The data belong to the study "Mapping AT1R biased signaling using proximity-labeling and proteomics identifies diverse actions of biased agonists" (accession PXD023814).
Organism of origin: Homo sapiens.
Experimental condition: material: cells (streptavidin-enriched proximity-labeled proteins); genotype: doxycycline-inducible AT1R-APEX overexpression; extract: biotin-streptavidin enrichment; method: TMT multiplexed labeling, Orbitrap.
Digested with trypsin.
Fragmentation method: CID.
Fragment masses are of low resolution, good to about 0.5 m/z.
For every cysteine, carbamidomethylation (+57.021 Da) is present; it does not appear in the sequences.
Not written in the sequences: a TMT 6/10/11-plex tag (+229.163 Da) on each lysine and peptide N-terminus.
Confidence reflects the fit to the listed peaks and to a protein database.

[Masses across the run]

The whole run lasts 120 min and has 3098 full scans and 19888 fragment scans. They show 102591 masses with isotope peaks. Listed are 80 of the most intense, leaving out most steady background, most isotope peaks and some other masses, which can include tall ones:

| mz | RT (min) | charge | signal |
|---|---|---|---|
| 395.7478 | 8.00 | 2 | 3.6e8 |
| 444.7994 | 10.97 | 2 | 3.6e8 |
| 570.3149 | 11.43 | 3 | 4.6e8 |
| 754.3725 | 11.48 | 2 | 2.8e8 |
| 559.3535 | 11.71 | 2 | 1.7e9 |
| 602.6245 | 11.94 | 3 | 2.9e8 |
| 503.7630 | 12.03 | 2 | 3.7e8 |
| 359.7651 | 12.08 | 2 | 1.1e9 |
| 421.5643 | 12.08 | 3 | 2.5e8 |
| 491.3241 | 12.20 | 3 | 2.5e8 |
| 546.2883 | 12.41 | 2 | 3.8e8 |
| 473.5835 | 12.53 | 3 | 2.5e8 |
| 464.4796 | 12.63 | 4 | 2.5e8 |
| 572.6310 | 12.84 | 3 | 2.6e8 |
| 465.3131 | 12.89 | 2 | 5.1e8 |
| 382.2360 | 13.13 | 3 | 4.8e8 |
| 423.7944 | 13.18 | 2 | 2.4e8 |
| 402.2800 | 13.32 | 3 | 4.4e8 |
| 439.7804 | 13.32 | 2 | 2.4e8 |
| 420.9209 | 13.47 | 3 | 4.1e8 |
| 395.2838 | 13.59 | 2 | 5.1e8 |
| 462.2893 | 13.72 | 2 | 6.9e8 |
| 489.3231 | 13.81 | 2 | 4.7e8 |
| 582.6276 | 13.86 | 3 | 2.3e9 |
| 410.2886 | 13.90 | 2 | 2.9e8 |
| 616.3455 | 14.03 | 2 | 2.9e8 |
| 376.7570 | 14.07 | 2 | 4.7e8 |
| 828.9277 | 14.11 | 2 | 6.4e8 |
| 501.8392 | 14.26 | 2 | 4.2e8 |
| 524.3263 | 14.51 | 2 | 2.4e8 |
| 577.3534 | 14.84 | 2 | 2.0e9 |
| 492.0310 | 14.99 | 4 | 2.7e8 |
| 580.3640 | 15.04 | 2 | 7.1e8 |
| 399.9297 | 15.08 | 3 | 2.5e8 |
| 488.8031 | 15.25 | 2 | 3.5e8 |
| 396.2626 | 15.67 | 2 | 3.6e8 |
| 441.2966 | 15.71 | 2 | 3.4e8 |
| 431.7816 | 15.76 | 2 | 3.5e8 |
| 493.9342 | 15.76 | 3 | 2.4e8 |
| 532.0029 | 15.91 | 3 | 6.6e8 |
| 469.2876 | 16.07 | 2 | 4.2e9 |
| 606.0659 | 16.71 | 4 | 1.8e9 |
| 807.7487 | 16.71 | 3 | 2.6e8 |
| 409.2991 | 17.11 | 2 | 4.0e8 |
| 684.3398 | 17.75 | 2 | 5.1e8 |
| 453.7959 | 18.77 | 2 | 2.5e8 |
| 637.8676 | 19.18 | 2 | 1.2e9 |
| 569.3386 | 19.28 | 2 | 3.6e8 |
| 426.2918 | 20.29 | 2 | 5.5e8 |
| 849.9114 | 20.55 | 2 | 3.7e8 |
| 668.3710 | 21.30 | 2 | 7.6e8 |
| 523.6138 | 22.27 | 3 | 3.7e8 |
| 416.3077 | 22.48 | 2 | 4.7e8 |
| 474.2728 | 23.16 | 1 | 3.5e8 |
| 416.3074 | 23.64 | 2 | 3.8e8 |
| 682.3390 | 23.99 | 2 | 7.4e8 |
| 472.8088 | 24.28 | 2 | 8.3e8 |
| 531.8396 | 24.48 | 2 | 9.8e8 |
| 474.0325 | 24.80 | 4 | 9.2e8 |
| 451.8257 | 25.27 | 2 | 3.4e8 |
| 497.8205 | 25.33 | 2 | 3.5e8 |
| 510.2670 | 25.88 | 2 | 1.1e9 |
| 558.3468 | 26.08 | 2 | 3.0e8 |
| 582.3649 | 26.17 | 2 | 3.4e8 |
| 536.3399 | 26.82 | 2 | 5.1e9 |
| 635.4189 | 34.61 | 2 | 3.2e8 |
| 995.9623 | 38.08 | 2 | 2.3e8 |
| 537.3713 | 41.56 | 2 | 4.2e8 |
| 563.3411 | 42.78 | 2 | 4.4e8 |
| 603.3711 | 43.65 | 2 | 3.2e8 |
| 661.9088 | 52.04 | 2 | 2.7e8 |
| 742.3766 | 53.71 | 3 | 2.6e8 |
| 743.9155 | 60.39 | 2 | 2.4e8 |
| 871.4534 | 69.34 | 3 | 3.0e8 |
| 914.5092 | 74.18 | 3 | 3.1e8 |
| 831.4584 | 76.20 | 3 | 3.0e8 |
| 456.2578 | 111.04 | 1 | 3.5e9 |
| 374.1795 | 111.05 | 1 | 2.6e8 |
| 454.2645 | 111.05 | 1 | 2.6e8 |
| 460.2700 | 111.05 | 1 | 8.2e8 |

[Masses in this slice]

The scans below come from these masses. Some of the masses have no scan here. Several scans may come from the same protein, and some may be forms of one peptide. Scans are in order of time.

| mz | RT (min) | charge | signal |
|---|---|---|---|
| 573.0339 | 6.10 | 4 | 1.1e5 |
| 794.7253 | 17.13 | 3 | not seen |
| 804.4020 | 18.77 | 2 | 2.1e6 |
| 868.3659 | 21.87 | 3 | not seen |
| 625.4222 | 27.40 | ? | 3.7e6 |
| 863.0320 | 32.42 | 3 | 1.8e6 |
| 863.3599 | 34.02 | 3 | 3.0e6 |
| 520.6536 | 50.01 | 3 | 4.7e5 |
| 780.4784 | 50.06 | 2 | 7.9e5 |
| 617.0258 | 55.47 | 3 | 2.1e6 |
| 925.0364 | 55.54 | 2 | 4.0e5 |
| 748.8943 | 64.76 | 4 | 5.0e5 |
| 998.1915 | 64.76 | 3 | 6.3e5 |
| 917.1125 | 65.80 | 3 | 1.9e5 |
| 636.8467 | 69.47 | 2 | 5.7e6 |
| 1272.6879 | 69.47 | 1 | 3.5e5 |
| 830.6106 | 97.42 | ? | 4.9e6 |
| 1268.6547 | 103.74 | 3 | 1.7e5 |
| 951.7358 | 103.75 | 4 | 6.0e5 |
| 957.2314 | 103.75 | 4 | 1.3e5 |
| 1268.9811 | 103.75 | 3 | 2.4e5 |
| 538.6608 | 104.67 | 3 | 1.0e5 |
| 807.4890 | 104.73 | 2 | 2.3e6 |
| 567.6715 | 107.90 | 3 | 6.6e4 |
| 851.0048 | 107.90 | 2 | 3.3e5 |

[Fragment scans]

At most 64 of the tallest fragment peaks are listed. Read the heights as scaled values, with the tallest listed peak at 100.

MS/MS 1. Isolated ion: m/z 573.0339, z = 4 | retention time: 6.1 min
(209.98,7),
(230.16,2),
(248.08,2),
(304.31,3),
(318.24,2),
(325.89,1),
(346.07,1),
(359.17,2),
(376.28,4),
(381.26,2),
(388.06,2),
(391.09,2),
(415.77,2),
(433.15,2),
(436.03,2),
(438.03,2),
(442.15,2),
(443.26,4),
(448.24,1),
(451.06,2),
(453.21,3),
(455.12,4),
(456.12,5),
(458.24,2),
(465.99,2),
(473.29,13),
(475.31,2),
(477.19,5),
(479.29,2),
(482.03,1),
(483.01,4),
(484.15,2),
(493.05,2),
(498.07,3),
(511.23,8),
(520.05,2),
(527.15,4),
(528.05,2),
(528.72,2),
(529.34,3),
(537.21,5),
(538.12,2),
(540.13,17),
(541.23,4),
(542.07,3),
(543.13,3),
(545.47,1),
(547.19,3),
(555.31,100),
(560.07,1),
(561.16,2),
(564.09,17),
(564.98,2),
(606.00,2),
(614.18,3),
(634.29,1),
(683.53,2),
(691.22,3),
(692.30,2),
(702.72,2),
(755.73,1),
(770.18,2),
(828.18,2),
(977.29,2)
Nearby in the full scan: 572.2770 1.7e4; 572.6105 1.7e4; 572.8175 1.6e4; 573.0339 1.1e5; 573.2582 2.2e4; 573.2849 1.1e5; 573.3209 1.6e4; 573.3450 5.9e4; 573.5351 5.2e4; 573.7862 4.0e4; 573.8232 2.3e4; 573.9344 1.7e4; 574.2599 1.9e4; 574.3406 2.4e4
Proposed sequence: PGGGHGSGGGQGPGDGHGSGGGK - 0.99
Peak annotations:
376.28,y(1)
547.19,y(4)
691.22,y(6)
443.26,y(8)(2+)
498.07,b(4)
540.13,b(11)(2+)
359.17,y(1)-NH3
473.29,y(3)-NH3

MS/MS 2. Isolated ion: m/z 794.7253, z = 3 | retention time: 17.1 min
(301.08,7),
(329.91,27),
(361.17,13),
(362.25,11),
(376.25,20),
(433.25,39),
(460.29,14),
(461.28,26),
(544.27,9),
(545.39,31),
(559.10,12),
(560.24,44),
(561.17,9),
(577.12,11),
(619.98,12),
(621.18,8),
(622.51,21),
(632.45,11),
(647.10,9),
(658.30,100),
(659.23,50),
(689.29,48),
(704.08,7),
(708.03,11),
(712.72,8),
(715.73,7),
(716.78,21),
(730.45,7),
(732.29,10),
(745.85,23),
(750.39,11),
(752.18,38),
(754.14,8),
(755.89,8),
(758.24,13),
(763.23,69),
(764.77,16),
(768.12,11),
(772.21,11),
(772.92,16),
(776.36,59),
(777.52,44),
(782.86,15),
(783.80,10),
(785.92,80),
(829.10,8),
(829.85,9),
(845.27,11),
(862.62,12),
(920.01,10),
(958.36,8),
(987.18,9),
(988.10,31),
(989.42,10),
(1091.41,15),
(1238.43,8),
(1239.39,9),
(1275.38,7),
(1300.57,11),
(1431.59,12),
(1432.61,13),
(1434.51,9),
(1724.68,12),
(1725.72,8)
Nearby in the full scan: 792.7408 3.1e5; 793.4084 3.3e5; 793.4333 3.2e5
Proposed sequence: SEVSGSGSGNFGEEGNPQGK - 0.99
Peak annotations:
376.25,y(1)
433.25,y(2)
658.30,y(4)
329.91,y(4)(2+)
772.21,y(5)
958.36,y(7)
732.29,y(12)(2+)
545.39,b(3)
632.45,b(4)
689.29,b(5)
776.36,b(6)
1091.41,b(10)
1238.43,b(11)
619.98,b(11)(2+)
712.72,b(13)(2+)
1724.68,b(16)
758.24,b(6)-H2O
544.27,y(3)-NH3 or y(8)(2+)
659.23,y(4)+i
1725.72,b(16)+i

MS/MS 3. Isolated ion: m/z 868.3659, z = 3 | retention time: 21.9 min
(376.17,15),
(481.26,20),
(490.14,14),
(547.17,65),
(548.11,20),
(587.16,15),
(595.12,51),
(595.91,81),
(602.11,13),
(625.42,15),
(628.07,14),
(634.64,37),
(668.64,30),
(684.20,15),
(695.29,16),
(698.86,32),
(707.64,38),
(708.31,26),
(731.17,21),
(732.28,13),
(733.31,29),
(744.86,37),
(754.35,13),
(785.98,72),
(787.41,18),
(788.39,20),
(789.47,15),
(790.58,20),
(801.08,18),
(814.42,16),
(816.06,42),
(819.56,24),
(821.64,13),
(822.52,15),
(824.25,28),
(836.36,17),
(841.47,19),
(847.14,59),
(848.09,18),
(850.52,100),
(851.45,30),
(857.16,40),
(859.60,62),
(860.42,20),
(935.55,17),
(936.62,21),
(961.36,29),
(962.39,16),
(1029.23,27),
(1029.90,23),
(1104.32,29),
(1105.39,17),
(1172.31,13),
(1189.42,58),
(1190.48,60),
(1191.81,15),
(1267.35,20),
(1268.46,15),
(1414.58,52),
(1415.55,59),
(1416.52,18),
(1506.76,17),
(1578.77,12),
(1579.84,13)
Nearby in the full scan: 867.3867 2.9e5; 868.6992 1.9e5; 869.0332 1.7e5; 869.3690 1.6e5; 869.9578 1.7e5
Proposed sequence: EDQEGSGGDYM[+15.9949]PMNNWGSGNGR - 0.99
Peak annotations:
490.14,y(5)
547.17,y(6)
733.31,y(7)
847.14,y(8)
961.36,y(9)
481.26,y(9)(2+)
1189.42,y(11)
595.12,y(11)(2+)
668.64,y(12)(2+)
836.36,y(15)(2+)
936.62,y(18)(2+)
602.11,b(3)
731.17,b(4)
788.39,b(5)
1104.32,b(9)
1267.35,b(10)
1414.58,b(11)
707.64,b(11)(2+)
821.64,b(13)(2+)
1029.23,b(16)(2+)
698.86,b(11)-H2O(2+)
548.11,y(6)+i
732.28,b(4)+i
848.09,y(8)+i
962.39,y(9)+i
1105.39,b(9)+i
1268.46,b(10)+i

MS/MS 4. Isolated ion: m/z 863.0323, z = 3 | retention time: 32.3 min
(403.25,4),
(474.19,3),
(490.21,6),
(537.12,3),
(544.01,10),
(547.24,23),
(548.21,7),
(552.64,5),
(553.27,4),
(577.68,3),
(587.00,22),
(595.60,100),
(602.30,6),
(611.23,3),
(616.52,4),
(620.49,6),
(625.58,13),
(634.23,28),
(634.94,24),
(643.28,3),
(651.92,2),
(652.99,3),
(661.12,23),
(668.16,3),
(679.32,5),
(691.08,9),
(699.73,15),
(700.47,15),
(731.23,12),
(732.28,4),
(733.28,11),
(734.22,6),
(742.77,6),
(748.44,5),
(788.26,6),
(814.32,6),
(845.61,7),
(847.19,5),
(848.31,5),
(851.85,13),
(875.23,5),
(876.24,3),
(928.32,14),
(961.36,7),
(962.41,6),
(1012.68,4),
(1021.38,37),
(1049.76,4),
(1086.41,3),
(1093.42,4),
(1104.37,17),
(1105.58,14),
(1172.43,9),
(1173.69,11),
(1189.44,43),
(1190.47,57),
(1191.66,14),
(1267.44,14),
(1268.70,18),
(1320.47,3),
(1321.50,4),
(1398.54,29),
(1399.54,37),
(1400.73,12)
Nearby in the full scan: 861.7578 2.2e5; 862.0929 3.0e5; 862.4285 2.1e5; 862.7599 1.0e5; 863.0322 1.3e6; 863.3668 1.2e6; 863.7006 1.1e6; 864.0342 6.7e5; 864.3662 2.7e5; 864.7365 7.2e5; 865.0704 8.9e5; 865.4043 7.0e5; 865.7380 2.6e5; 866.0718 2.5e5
Against scan 3, this peptide measures about 16.00 Da lighter. Shared peaks include that scan's b(9), b(10), y(5), y(6), y(7), y(9), y(11) and y(11)(2+). Moved by the same mass, divided by the ion's charge: scan 3's b(11) to 1398.54, b(11)(2+) to 699.73, b(16)(2+) to 1021.38, y(12)(2+) to 661.12.
Proposed sequence: EDQEGSGGDYMPMNNWGSGNGR - 0.99
Peak annotations:
403.25,y(4)
490.21,y(5)
547.24,y(6)
733.28,y(7)
961.36,y(9)
1189.44,y(11)
595.60,y(11)(2+)
1320.47,y(12)
661.12,y(12)(2+)
474.19,b(2)
602.30,b(3)
731.23,b(4)
788.26,b(5)
875.23,b(6)
1104.37,b(9)
1267.44,b(10)
634.23,b(10)(2+)
1398.54,b(11)
699.73,b(11)(2+)
748.44,b(12)(2+)
928.32,b(15)(2+)
1021.38,b(16)(2+)
1172.43,y(11)-NH3
1086.41,b(9)-H2O
548.21,y(6)+i
732.28,b(4)+i
734.22,y(7)+i
876.24,b(6)+i

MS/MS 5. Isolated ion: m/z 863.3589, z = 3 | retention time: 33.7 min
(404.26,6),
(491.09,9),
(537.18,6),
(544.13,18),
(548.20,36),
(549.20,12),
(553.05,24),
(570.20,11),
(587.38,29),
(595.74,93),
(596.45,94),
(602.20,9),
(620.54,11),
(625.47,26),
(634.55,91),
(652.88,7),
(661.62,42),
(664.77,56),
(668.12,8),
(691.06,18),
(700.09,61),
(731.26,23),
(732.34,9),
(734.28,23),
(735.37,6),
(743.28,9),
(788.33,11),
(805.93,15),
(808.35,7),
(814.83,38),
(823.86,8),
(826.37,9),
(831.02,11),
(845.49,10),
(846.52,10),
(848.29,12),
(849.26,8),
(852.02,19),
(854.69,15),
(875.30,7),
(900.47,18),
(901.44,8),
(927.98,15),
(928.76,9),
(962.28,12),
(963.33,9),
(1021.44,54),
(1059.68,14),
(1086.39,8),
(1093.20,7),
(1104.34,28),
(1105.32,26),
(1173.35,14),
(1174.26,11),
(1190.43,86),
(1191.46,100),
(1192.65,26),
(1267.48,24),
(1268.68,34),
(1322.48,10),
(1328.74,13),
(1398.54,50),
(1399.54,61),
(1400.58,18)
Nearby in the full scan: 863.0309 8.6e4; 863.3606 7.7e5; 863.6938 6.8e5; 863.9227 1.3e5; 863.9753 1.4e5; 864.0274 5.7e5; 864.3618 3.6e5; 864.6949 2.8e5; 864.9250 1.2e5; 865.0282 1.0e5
Against scan 4, the neutral mass is about 0.98 Da heavier. Shared peaks include scan 4's b(6), b(9), b(10), b(11), b(11)(2+), b(15)(2+), y(11)(2+) and y(12)(2+).
Proposed sequence: EDQEGSGGDYMPMNNWGSGN[+0.9840]GR - 0.90
Peak annotations:
404.26,y(4)
491.09,y(5)
548.20,y(6)
734.28,y(7)
848.29,y(8)
962.28,y(9)
1190.43,y(11)
595.74,y(11)(2+)
661.62,y(12)(2+)
743.28,y(13)(2+)
602.20,b(3)
731.26,b(4)
788.33,b(5)
875.30,b(6)
1104.34,b(9)
1267.48,b(10)
1398.54,b(11)
700.09,b(11)(2+)
927.98,b(15)(2+)
1093.20,b(18)(2+)
1086.39,b(9)-H2O
549.20,y(6)+i
732.34,b(4)+i
735.37,y(7)+i
849.26,y(8)+i

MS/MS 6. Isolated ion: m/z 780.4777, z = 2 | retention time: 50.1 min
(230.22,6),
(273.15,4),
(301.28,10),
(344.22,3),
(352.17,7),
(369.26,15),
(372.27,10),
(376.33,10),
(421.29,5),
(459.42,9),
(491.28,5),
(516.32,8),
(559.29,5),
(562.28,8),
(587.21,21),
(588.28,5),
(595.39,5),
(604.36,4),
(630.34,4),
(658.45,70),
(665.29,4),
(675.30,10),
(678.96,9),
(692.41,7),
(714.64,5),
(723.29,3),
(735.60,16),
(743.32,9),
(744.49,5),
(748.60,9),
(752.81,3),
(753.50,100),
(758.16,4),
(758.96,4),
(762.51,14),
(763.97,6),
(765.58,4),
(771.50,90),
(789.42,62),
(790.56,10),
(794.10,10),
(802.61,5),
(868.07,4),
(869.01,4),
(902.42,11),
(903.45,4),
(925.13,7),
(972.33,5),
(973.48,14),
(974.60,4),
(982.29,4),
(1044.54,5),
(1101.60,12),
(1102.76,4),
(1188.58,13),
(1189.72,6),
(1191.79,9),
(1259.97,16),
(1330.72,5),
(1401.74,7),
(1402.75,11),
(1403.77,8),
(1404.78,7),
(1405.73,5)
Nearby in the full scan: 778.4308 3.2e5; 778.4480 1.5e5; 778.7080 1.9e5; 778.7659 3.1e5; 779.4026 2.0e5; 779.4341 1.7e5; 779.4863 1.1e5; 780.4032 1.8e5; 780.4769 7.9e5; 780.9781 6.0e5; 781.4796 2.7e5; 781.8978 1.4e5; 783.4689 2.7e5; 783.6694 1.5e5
Proposed sequence: AASGAAIPPLIPPR - 0.99
Peak annotations:
369.26,y(3)
595.39,y(5)
692.41,y(6)
789.42,y(7)
902.42,y(8)
973.48,y(9)
1044.54,y(10)
1101.60,y(11)
1188.58,y(12)
1259.97,y(13)
301.28,b(1)
372.27,b(2)
459.42,b(3)
516.32,b(4)
587.21,b(5)
658.45,b(6)
1191.79,b(11)
352.17,y(3)-NH3
675.30,y(6)-NH3
753.50,b(7)-H2O
273.15,a(1)
344.22,a(2)
559.29,a(5)
588.28,b(5)+i
790.56,y(7)+i
903.45,y(8)+i
974.60,y(9)+i
1102.76,y(11)+i
1189.72,y(12)+i

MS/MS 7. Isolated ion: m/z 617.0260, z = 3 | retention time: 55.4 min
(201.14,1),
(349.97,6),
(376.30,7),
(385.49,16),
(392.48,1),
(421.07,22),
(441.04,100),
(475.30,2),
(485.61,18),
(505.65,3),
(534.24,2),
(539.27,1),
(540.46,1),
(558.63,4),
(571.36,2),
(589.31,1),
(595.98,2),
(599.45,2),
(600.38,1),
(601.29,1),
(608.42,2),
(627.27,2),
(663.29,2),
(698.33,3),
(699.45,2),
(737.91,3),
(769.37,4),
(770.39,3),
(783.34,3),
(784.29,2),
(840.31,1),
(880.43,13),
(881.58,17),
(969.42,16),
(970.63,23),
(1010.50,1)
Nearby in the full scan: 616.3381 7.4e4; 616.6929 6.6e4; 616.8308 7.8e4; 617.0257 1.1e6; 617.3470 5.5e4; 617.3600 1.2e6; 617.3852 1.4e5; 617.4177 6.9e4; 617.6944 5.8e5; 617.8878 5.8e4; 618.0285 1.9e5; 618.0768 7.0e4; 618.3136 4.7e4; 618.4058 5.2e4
Proposed sequence: ALAAAAAAEPPFYK - 0.99
Peak annotations:
539.27,y(2)
783.34,y(4)
880.43,y(5)
441.04,y(5)(2+)
505.65,y(6)(2+)
627.27,b(5)
698.33,b(6)
769.37,b(7)
385.49,b(7)(2+)
421.07,b(8)(2+)
969.42,b(9)
485.61,b(9)(2+)
784.29,y(4)+i

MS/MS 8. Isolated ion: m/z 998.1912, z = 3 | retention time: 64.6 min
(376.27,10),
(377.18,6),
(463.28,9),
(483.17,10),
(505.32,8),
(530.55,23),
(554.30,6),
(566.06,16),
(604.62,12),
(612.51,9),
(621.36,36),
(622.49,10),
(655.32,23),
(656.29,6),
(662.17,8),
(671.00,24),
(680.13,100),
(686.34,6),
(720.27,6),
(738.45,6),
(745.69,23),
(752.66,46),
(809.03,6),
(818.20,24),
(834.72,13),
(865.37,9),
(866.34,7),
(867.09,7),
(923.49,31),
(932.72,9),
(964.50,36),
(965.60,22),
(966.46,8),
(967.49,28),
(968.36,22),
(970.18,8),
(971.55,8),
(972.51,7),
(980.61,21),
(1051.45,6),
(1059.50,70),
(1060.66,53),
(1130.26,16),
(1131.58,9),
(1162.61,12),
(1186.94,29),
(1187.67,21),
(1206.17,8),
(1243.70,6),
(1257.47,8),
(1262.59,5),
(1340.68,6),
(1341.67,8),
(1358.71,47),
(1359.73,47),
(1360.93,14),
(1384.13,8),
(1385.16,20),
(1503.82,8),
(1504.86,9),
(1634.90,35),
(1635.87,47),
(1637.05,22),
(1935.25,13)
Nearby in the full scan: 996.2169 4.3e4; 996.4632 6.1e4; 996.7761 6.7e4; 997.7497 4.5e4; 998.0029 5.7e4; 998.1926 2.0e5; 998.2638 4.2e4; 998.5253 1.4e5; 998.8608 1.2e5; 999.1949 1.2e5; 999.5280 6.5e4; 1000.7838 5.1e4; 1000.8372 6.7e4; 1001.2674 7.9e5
Proposed sequence: PGVATPLVSSSDYMPMAPQNVSASK - 0.99
Peak annotations:
376.27,y(1)
463.28,y(2)
621.36,y(4)
720.27,y(5)
1059.50,y(8)
530.55,y(8)(2+)
566.06,y(9)(2+)
1358.71,y(11)
680.13,y(11)(2+)
745.69,y(12)(2+)
971.55,y(16)(2+)
483.17,b(3)
554.30,b(4)
655.32,b(5)
865.37,b(7)
964.50,b(8)
1051.45,b(9)
671.00,b(12)(2+)
1503.82,b(13)
752.66,b(13)(2+)
1634.90,b(14)
967.49,b(17)(2+)
1186.94,b(21)(2+)
1243.70,y(10)-H2O
1341.67,y(11)-NH3
809.03,b(14)-H2O(2+)
818.20,b(14)(2+) or y(13)-H2O(2+)
622.49,y(4)+i
656.29,b(5)+i
965.60,b(8)+i
1060.66,y(8)+i
1359.73,y(11)+i
1504.86,b(13)+i

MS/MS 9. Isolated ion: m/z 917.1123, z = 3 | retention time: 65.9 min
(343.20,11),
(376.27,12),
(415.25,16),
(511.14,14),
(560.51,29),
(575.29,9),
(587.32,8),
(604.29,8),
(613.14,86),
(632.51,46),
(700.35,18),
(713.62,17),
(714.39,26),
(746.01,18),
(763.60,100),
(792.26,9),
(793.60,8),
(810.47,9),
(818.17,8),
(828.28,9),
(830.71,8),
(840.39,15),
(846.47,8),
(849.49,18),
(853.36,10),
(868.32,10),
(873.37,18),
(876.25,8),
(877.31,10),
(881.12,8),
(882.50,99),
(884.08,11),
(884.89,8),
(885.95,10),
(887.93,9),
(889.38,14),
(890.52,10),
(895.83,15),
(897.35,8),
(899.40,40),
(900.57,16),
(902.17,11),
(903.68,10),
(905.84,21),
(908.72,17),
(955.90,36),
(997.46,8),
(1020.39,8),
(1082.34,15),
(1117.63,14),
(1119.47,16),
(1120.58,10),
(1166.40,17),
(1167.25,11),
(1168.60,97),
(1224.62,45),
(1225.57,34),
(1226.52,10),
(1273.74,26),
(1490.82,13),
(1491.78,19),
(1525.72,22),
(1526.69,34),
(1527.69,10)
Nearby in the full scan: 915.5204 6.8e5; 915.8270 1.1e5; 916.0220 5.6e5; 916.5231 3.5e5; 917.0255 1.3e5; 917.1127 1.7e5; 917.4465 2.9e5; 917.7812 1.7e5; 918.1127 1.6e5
Proposed sequence: AFDEDEDDPYVPMRPGVATPLVS - 0.90
Peak annotations:
415.25,y(4)
587.32,y(6)
840.39,y(9)
1224.62,y(12)
613.14,y(12)(2+)
792.26,y(15)(2+)
1166.40,b(8)
632.51,b(9)(2+)
1525.72,b(11)
763.60,b(11)(2+)
877.31,b(13)(2+)
955.90,b(14)(2+)
1082.34,b(17)(2+)
1117.63,b(18)(2+)
868.32,b(13)-H2O(2+)
1167.25,b(8)+i
1225.57,y(12)+i

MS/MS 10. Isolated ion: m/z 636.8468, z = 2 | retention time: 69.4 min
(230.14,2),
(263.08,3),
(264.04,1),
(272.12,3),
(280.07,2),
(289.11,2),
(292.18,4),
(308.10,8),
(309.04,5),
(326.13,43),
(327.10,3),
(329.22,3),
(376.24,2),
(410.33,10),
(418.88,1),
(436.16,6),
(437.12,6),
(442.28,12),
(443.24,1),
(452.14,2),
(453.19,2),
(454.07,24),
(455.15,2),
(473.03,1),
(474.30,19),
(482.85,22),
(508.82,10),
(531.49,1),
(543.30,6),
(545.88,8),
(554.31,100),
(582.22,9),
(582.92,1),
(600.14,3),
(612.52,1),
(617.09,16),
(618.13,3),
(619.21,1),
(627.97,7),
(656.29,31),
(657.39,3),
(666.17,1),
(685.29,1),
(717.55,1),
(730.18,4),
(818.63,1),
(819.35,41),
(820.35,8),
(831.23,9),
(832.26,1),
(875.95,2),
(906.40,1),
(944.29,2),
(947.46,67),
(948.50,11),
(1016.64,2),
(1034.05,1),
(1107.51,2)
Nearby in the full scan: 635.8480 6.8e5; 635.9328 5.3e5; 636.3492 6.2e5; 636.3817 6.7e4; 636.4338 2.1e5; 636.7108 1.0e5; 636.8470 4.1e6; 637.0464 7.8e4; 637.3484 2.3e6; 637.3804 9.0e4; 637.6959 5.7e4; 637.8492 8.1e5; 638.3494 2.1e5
Proposed sequence: VITLYQCF - 0.99
Peak annotations:
326.13,y(2)
454.07,y(3)
617.09,y(4)
730.18,y(5)
831.23,y(6)
944.29,y(7)
329.22,b(1)
442.28,b(2)
543.30,b(3)
656.29,b(4)
819.35,b(5)
947.46,b(6)
1107.51,b(7)
308.10,y(2)-H2O
436.16,y(3)-H2O
600.14,y(4)-NH3
443.24,b(2)+i
455.15,y(3)+i
618.13,y(4)+i
657.39,b(4)+i
820.35,b(5)+i
832.26,y(6)+i
948.50,b(6)+i

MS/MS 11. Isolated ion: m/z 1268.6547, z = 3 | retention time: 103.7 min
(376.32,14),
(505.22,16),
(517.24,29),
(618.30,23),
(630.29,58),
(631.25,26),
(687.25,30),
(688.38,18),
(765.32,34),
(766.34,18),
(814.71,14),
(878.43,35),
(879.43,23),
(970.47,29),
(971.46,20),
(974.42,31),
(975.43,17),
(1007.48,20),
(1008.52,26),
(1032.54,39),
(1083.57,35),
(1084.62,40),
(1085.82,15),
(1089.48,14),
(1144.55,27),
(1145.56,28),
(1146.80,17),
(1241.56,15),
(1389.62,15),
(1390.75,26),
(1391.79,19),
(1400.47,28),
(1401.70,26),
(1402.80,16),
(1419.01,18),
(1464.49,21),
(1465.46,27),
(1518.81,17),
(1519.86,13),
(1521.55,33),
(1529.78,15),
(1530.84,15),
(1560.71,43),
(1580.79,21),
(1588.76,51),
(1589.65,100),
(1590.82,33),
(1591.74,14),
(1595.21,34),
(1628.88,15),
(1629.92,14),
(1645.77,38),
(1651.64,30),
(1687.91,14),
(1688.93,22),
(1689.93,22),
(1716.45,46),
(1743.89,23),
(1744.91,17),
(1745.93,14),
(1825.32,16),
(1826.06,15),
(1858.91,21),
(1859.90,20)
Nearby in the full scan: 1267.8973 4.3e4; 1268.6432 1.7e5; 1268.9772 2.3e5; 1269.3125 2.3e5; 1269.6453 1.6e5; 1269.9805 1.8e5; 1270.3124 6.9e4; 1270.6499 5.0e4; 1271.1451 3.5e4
Proposed sequence: STVIGPGELWMQVDDCVVAQNMHELFLEK - 0.90
Peak annotations:
376.32,y(1)
505.22,y(2)
618.30,y(3)
765.32,y(4)
878.43,y(5)
1007.48,y(6)
1144.55,y(7)
1389.62,y(9)
1588.76,y(11)
1687.91,y(12)
974.42,y(14)(2+)
1089.48,y(16)(2+)
517.24,b(3)
630.29,b(4)
687.25,b(5)
970.47,b(8)
1083.57,b(9)
631.25,b(4)+i
879.43,y(5)+i
971.46,b(8)+i

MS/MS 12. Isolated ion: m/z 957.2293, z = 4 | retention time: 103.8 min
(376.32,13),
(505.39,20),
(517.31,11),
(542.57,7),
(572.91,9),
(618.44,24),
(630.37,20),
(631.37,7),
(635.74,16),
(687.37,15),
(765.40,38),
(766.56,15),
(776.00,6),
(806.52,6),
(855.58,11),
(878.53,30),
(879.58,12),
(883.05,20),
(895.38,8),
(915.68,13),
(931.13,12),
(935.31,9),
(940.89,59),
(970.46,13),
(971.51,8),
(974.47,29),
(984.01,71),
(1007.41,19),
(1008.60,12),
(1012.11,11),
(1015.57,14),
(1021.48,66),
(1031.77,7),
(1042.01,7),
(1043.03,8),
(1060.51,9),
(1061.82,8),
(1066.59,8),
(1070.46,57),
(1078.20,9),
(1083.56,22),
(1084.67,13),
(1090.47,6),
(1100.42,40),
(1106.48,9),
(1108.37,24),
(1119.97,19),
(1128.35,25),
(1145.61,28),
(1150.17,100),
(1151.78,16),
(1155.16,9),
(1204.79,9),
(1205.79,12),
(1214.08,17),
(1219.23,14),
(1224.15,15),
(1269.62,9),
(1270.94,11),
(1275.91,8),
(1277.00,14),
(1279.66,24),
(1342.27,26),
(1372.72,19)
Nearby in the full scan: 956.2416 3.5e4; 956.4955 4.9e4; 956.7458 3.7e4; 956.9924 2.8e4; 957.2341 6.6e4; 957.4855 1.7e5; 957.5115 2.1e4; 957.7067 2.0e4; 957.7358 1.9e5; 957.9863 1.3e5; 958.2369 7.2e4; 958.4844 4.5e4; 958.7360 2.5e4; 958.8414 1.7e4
Compared with scan 11, the neutral mass is about 21.95 Da heavier. The peaks in common include scan 11's b(8), b(9), y(1), y(2), y(3), y(4), y(5) and y(14)(2+). Moved by the same mass, divided by the ion's charge: that scan's y(16)(2+) to 1100.42.
Proposed sequence: STVIGPGELWMQVDDCVVAQNMHELFLEK and a sodium ion in place of a proton (+21.982 Da), position not fixed by the fragments - 0.90
Peak annotations:
376.32,y(1)
505.39,y(2)
618.44,y(3)
765.40,y(4)
878.53,y(5)
572.91,y(7)(2+)
974.47,y(14)(2+)
1031.77,y(15)(2+)
1100.42,y(16)(2+)
1214.08,y(18)(2+)
517.31,b(3)
630.37,b(4)
687.37,b(5)
970.46,b(8)
1083.56,b(9)
1269.62,b(10)
883.05,b(14)(2+)
940.89,b(15)(2+)
1070.46,b(17)(2+)
1119.97,b(18)(2+)
1155.16,b(19)(2+)
1219.23,b(20)(2+)
631.37,b(4)+i
766.56,y(4)+i
879.58,y(5)+i
971.51,b(8)+i
1084.67,b(9)+i

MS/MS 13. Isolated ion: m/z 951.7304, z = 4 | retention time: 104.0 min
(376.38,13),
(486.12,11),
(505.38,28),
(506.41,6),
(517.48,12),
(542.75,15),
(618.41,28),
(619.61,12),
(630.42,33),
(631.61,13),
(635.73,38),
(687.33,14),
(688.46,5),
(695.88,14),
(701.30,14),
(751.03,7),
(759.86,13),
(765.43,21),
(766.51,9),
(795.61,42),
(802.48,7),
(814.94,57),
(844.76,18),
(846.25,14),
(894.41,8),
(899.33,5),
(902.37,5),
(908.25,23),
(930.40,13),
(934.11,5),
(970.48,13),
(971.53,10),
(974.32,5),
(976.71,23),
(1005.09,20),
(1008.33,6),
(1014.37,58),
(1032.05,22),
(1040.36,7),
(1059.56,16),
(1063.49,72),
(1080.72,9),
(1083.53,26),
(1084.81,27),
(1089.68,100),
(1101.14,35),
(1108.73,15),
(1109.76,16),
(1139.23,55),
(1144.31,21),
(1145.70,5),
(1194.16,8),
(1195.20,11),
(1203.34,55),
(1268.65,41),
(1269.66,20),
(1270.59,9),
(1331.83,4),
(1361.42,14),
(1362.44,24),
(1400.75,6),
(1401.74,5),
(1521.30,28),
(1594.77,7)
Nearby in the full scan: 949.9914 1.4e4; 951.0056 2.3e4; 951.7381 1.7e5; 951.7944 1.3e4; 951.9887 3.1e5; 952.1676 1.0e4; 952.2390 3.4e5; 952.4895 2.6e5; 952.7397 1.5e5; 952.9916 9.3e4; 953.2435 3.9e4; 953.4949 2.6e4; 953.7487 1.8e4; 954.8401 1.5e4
The same neutral mass as scan 11, in a different charge state and at about the same time. The peaks in common include that scan's b(5), b(8), b(9), y(1), y(2), y(3), y(4) and y(14)(2+).
Proposed sequence: STVIGPGELWMQVDDCVVAQNMHELFLEK - 0.90
Peak annotations:
376.38,y(1)
505.38,y(2)
618.41,y(3)
765.43,y(4)
974.32,y(14)(2+)
1361.42,y(20)(2+)
630.42,b(4)
687.33,b(5)
970.48,b(8)
1083.53,b(9)
1400.75,b(11)
1108.73,b(18)(2+)
1144.31,b(19)(2+)
506.41,y(2)+i
631.61,b(4)+i
688.46,b(5)+i
766.51,y(4)+i
971.53,b(8)+i
1401.74,b(11)+i

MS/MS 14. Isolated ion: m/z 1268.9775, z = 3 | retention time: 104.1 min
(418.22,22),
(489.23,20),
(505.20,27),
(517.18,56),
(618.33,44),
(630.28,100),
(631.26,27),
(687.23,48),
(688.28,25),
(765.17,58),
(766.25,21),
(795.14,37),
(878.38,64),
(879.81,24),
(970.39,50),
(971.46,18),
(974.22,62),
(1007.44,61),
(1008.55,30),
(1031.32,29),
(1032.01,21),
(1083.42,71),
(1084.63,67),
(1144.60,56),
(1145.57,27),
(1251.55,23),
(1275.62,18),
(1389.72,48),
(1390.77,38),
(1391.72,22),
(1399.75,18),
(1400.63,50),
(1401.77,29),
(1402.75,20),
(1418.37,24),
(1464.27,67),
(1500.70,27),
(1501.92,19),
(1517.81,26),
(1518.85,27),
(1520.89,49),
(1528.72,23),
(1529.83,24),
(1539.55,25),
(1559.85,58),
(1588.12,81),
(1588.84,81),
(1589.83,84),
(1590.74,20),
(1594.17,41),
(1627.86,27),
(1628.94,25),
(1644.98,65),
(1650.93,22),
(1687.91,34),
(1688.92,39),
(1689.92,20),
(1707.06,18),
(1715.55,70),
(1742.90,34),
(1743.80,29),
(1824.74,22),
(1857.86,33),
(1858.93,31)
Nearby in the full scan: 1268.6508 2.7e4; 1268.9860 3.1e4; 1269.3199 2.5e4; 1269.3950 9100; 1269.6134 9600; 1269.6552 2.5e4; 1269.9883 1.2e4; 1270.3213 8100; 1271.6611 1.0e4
Proposed sequence: STVIGPGELWMQVDDCVVAQN[+0.9840]MHELFLEK - 0.45 / STVIGPGELWMQ[+0.9840]VDDCVVAQNMHELFLEK - 0.25 / STVIGPGELWMQVDDCVVAQ[+0.9840]NMHELFLEK - 0.20
Peak annotations (first sequence):
505.20,y(2)
618.33,y(3)
765.17,y(4)
878.38,y(5)
1007.44,y(6)
1144.60,y(7)
1275.62,y(8)
1518.85,y(10)
1688.92,y(12)
974.22,y(14)(2+)
1032.01,y(15)(2+)
1418.37,y(21)(2+)
1559.85,y(24)(2+)
1588.12,y(25)(2+)
1644.98,y(26)(2+)
418.22,b(2)
517.18,b(3)
630.28,b(4)
687.23,b(5)
970.39,b(8)
1083.42,b(9)
1400.63,b(11)
1528.72,b(12)
1627.86,b(13)
1742.90,b(14)
1857.86,b(15)
1399.75,b(23)(2+)
1464.27,b(24)(2+)
1520.89,b(25)(2+)
1594.17,b(26)(2+)
1650.93,b(27)(2+)
1715.55,b(28)(2+)
1251.55,b(10)-H2O
489.23,a(3)
1500.70,y(10)-H2O or a(12)
631.26,b(4)+i
688.28,b(5)+i
766.25,y(4)+i
971.46,b(8)+i
1008.55,y(6)+i
1145.57,y(7)+i
1401.77,b(11)+i
1529.83,b(12)+i
1628.94,b(13)+i
1689.92,y(12)+i
1743.80,b(14)+i
1858.93,b(15)+i

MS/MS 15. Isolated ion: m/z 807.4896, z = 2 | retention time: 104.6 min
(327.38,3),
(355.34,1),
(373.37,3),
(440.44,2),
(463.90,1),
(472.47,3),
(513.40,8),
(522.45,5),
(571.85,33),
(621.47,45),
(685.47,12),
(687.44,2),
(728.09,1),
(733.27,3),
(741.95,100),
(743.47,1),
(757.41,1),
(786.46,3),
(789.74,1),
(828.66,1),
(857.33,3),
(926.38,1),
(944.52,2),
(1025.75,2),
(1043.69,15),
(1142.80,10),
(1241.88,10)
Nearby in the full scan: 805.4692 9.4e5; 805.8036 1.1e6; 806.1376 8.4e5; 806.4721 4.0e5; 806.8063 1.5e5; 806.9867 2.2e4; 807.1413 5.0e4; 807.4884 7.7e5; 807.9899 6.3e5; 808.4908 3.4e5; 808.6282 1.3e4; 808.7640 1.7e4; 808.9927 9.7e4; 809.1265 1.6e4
Proposed sequence: LNTEVASVVVQLL - 0.99
Peak annotations:
373.37,y(3)
472.47,y(4)
828.66,y(8)
687.44,b(4)
786.46,b(5)
944.52,b(7)
1043.69,b(8)
1142.80,b(9)
1241.88,b(10)
355.34,y(3)-H2O
440.44,b(2)-NH3
1025.75,b(8)-H2O

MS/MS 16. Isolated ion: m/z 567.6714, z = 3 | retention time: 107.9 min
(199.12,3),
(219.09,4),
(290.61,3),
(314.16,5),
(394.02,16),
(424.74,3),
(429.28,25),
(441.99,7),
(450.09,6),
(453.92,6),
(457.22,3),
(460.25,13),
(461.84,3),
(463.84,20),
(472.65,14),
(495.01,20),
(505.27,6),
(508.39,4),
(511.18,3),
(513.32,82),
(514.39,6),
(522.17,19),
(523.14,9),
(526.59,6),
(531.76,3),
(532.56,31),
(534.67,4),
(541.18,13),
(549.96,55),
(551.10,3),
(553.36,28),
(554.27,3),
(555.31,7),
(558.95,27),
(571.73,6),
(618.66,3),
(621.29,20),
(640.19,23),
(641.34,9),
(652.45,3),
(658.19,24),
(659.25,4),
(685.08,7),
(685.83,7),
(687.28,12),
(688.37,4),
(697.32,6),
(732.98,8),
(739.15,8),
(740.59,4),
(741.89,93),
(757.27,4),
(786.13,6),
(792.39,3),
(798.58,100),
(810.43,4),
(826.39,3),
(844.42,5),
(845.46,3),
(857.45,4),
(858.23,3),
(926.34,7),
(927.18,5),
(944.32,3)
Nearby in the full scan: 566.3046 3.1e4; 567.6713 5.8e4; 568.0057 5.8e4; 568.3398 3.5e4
Against scan 15, this peptide measures about 87.03 Da heavier. Shared peaks include scan 15's b(4) and b(7). Shifted by that mass: scan 15's y(3) to 460.25 (y(4) here).
Proposed sequence: LNTEVASVVVQLLS - 0.99
Peak annotations:
219.09,y(2)
460.25,y(4)
658.19,y(6)
757.27,y(7)
844.42,y(8)
457.22,b(2)
687.28,b(4)
857.45,b(6)
944.32,b(7)
472.65,b(7)(2+)
522.17,b(8)(2+)
621.29,b(10)(2+)
741.89,b(12)(2+)
798.58,b(13)(2+)
314.16,y(3)-H2O
640.19,y(6)-H2O
463.84,b(7)-H2O(2+)
513.32,b(8)-H2O(2+)
732.98,b(12)-H2O(2+)
429.28,a(2) or b(6)(2+)
541.18,b(3)-NH3 or y(5)-H2O
641.34,y(6)-H2O+i
659.25,y(6)+i
688.37,b(4)+i
845.46,y(8)+i

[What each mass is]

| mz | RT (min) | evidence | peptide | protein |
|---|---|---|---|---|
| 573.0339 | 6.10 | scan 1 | PGGGHGSGGGQGPGDGHGSGGGK | IRS4 |
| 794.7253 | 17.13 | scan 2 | SEVSGSGSGNFGEEGNPQGK | IRS4 |
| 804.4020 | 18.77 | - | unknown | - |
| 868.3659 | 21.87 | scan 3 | EDQEGSGGDYM[+15.9949]PMNNWGSGNGR | IRS4 |
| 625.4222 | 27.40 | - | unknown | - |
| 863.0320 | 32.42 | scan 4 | EDQEGSGGDYMPMNNWGSGNGR | IRS4 |
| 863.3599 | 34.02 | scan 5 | EDQEGSGGDYMPMNNWGSGN[+0.9840]GR | IRS4 |
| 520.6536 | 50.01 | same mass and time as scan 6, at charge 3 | AASGAAIPPLIPPR | IRS4 |
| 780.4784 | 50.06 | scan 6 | AASGAAIPPLIPPR | IRS4 |
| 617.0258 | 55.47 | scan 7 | ALAAAAAAEPPFYK | IRS4 |
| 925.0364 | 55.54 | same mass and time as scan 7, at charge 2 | ALAAAAAAEPPFYK | IRS4 |
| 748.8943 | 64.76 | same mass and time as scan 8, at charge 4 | PGVATPLVSSSDYMPMAPQNVSASK | IRS4 |
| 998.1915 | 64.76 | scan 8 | PGVATPLVSSSDYMPMAPQNVSASK | IRS4 |
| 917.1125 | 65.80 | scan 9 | AFDEDEDDPYVPMRPGVATPLVS | IRS4 |
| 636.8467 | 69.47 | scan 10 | VITLYQCF | IRS4 |
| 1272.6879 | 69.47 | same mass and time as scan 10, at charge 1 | VITLYQCF | IRS4 |
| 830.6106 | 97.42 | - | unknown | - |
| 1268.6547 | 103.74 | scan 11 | STVIGPGELWMQVDDCVVAQNMHELFLEK | IRS4 |
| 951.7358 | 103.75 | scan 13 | STVIGPGELWMQVDDCVVAQNMHELFLEK | IRS4 |
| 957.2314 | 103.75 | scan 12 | STVIGPGELWMQVDDCVVAQNMHELFLEK plus a sodium ion in place of a proton (+21.982 Da), site not determined | IRS4 |
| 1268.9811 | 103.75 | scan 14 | STVIGPGELWMQVDDCVVAQN[+0.9840]MHELFLEK (site uncertain) | IRS4 |
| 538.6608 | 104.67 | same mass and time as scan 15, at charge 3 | LNTEVASVVVQLL | IRS4 |
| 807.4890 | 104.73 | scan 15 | LNTEVASVVVQLL | IRS4 |
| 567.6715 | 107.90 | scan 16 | LNTEVASVVVQLLS | IRS4 |
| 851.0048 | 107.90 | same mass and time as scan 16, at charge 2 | LNTEVASVVVQLLS | IRS4 |

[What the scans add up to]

- Scans 1, 2, 3, 4, 5, 6, 7, 8, 9, 10, 11, 12, 13, 14, 15 and 16: 11 peptides of Insulin receptor substrate 4 (IRS4, O14654). These scans cover residues 132-145, 147-154, 219-232, 268-281, 299-327, 458-499, 564-586 and 691-729 of its 1257 residues.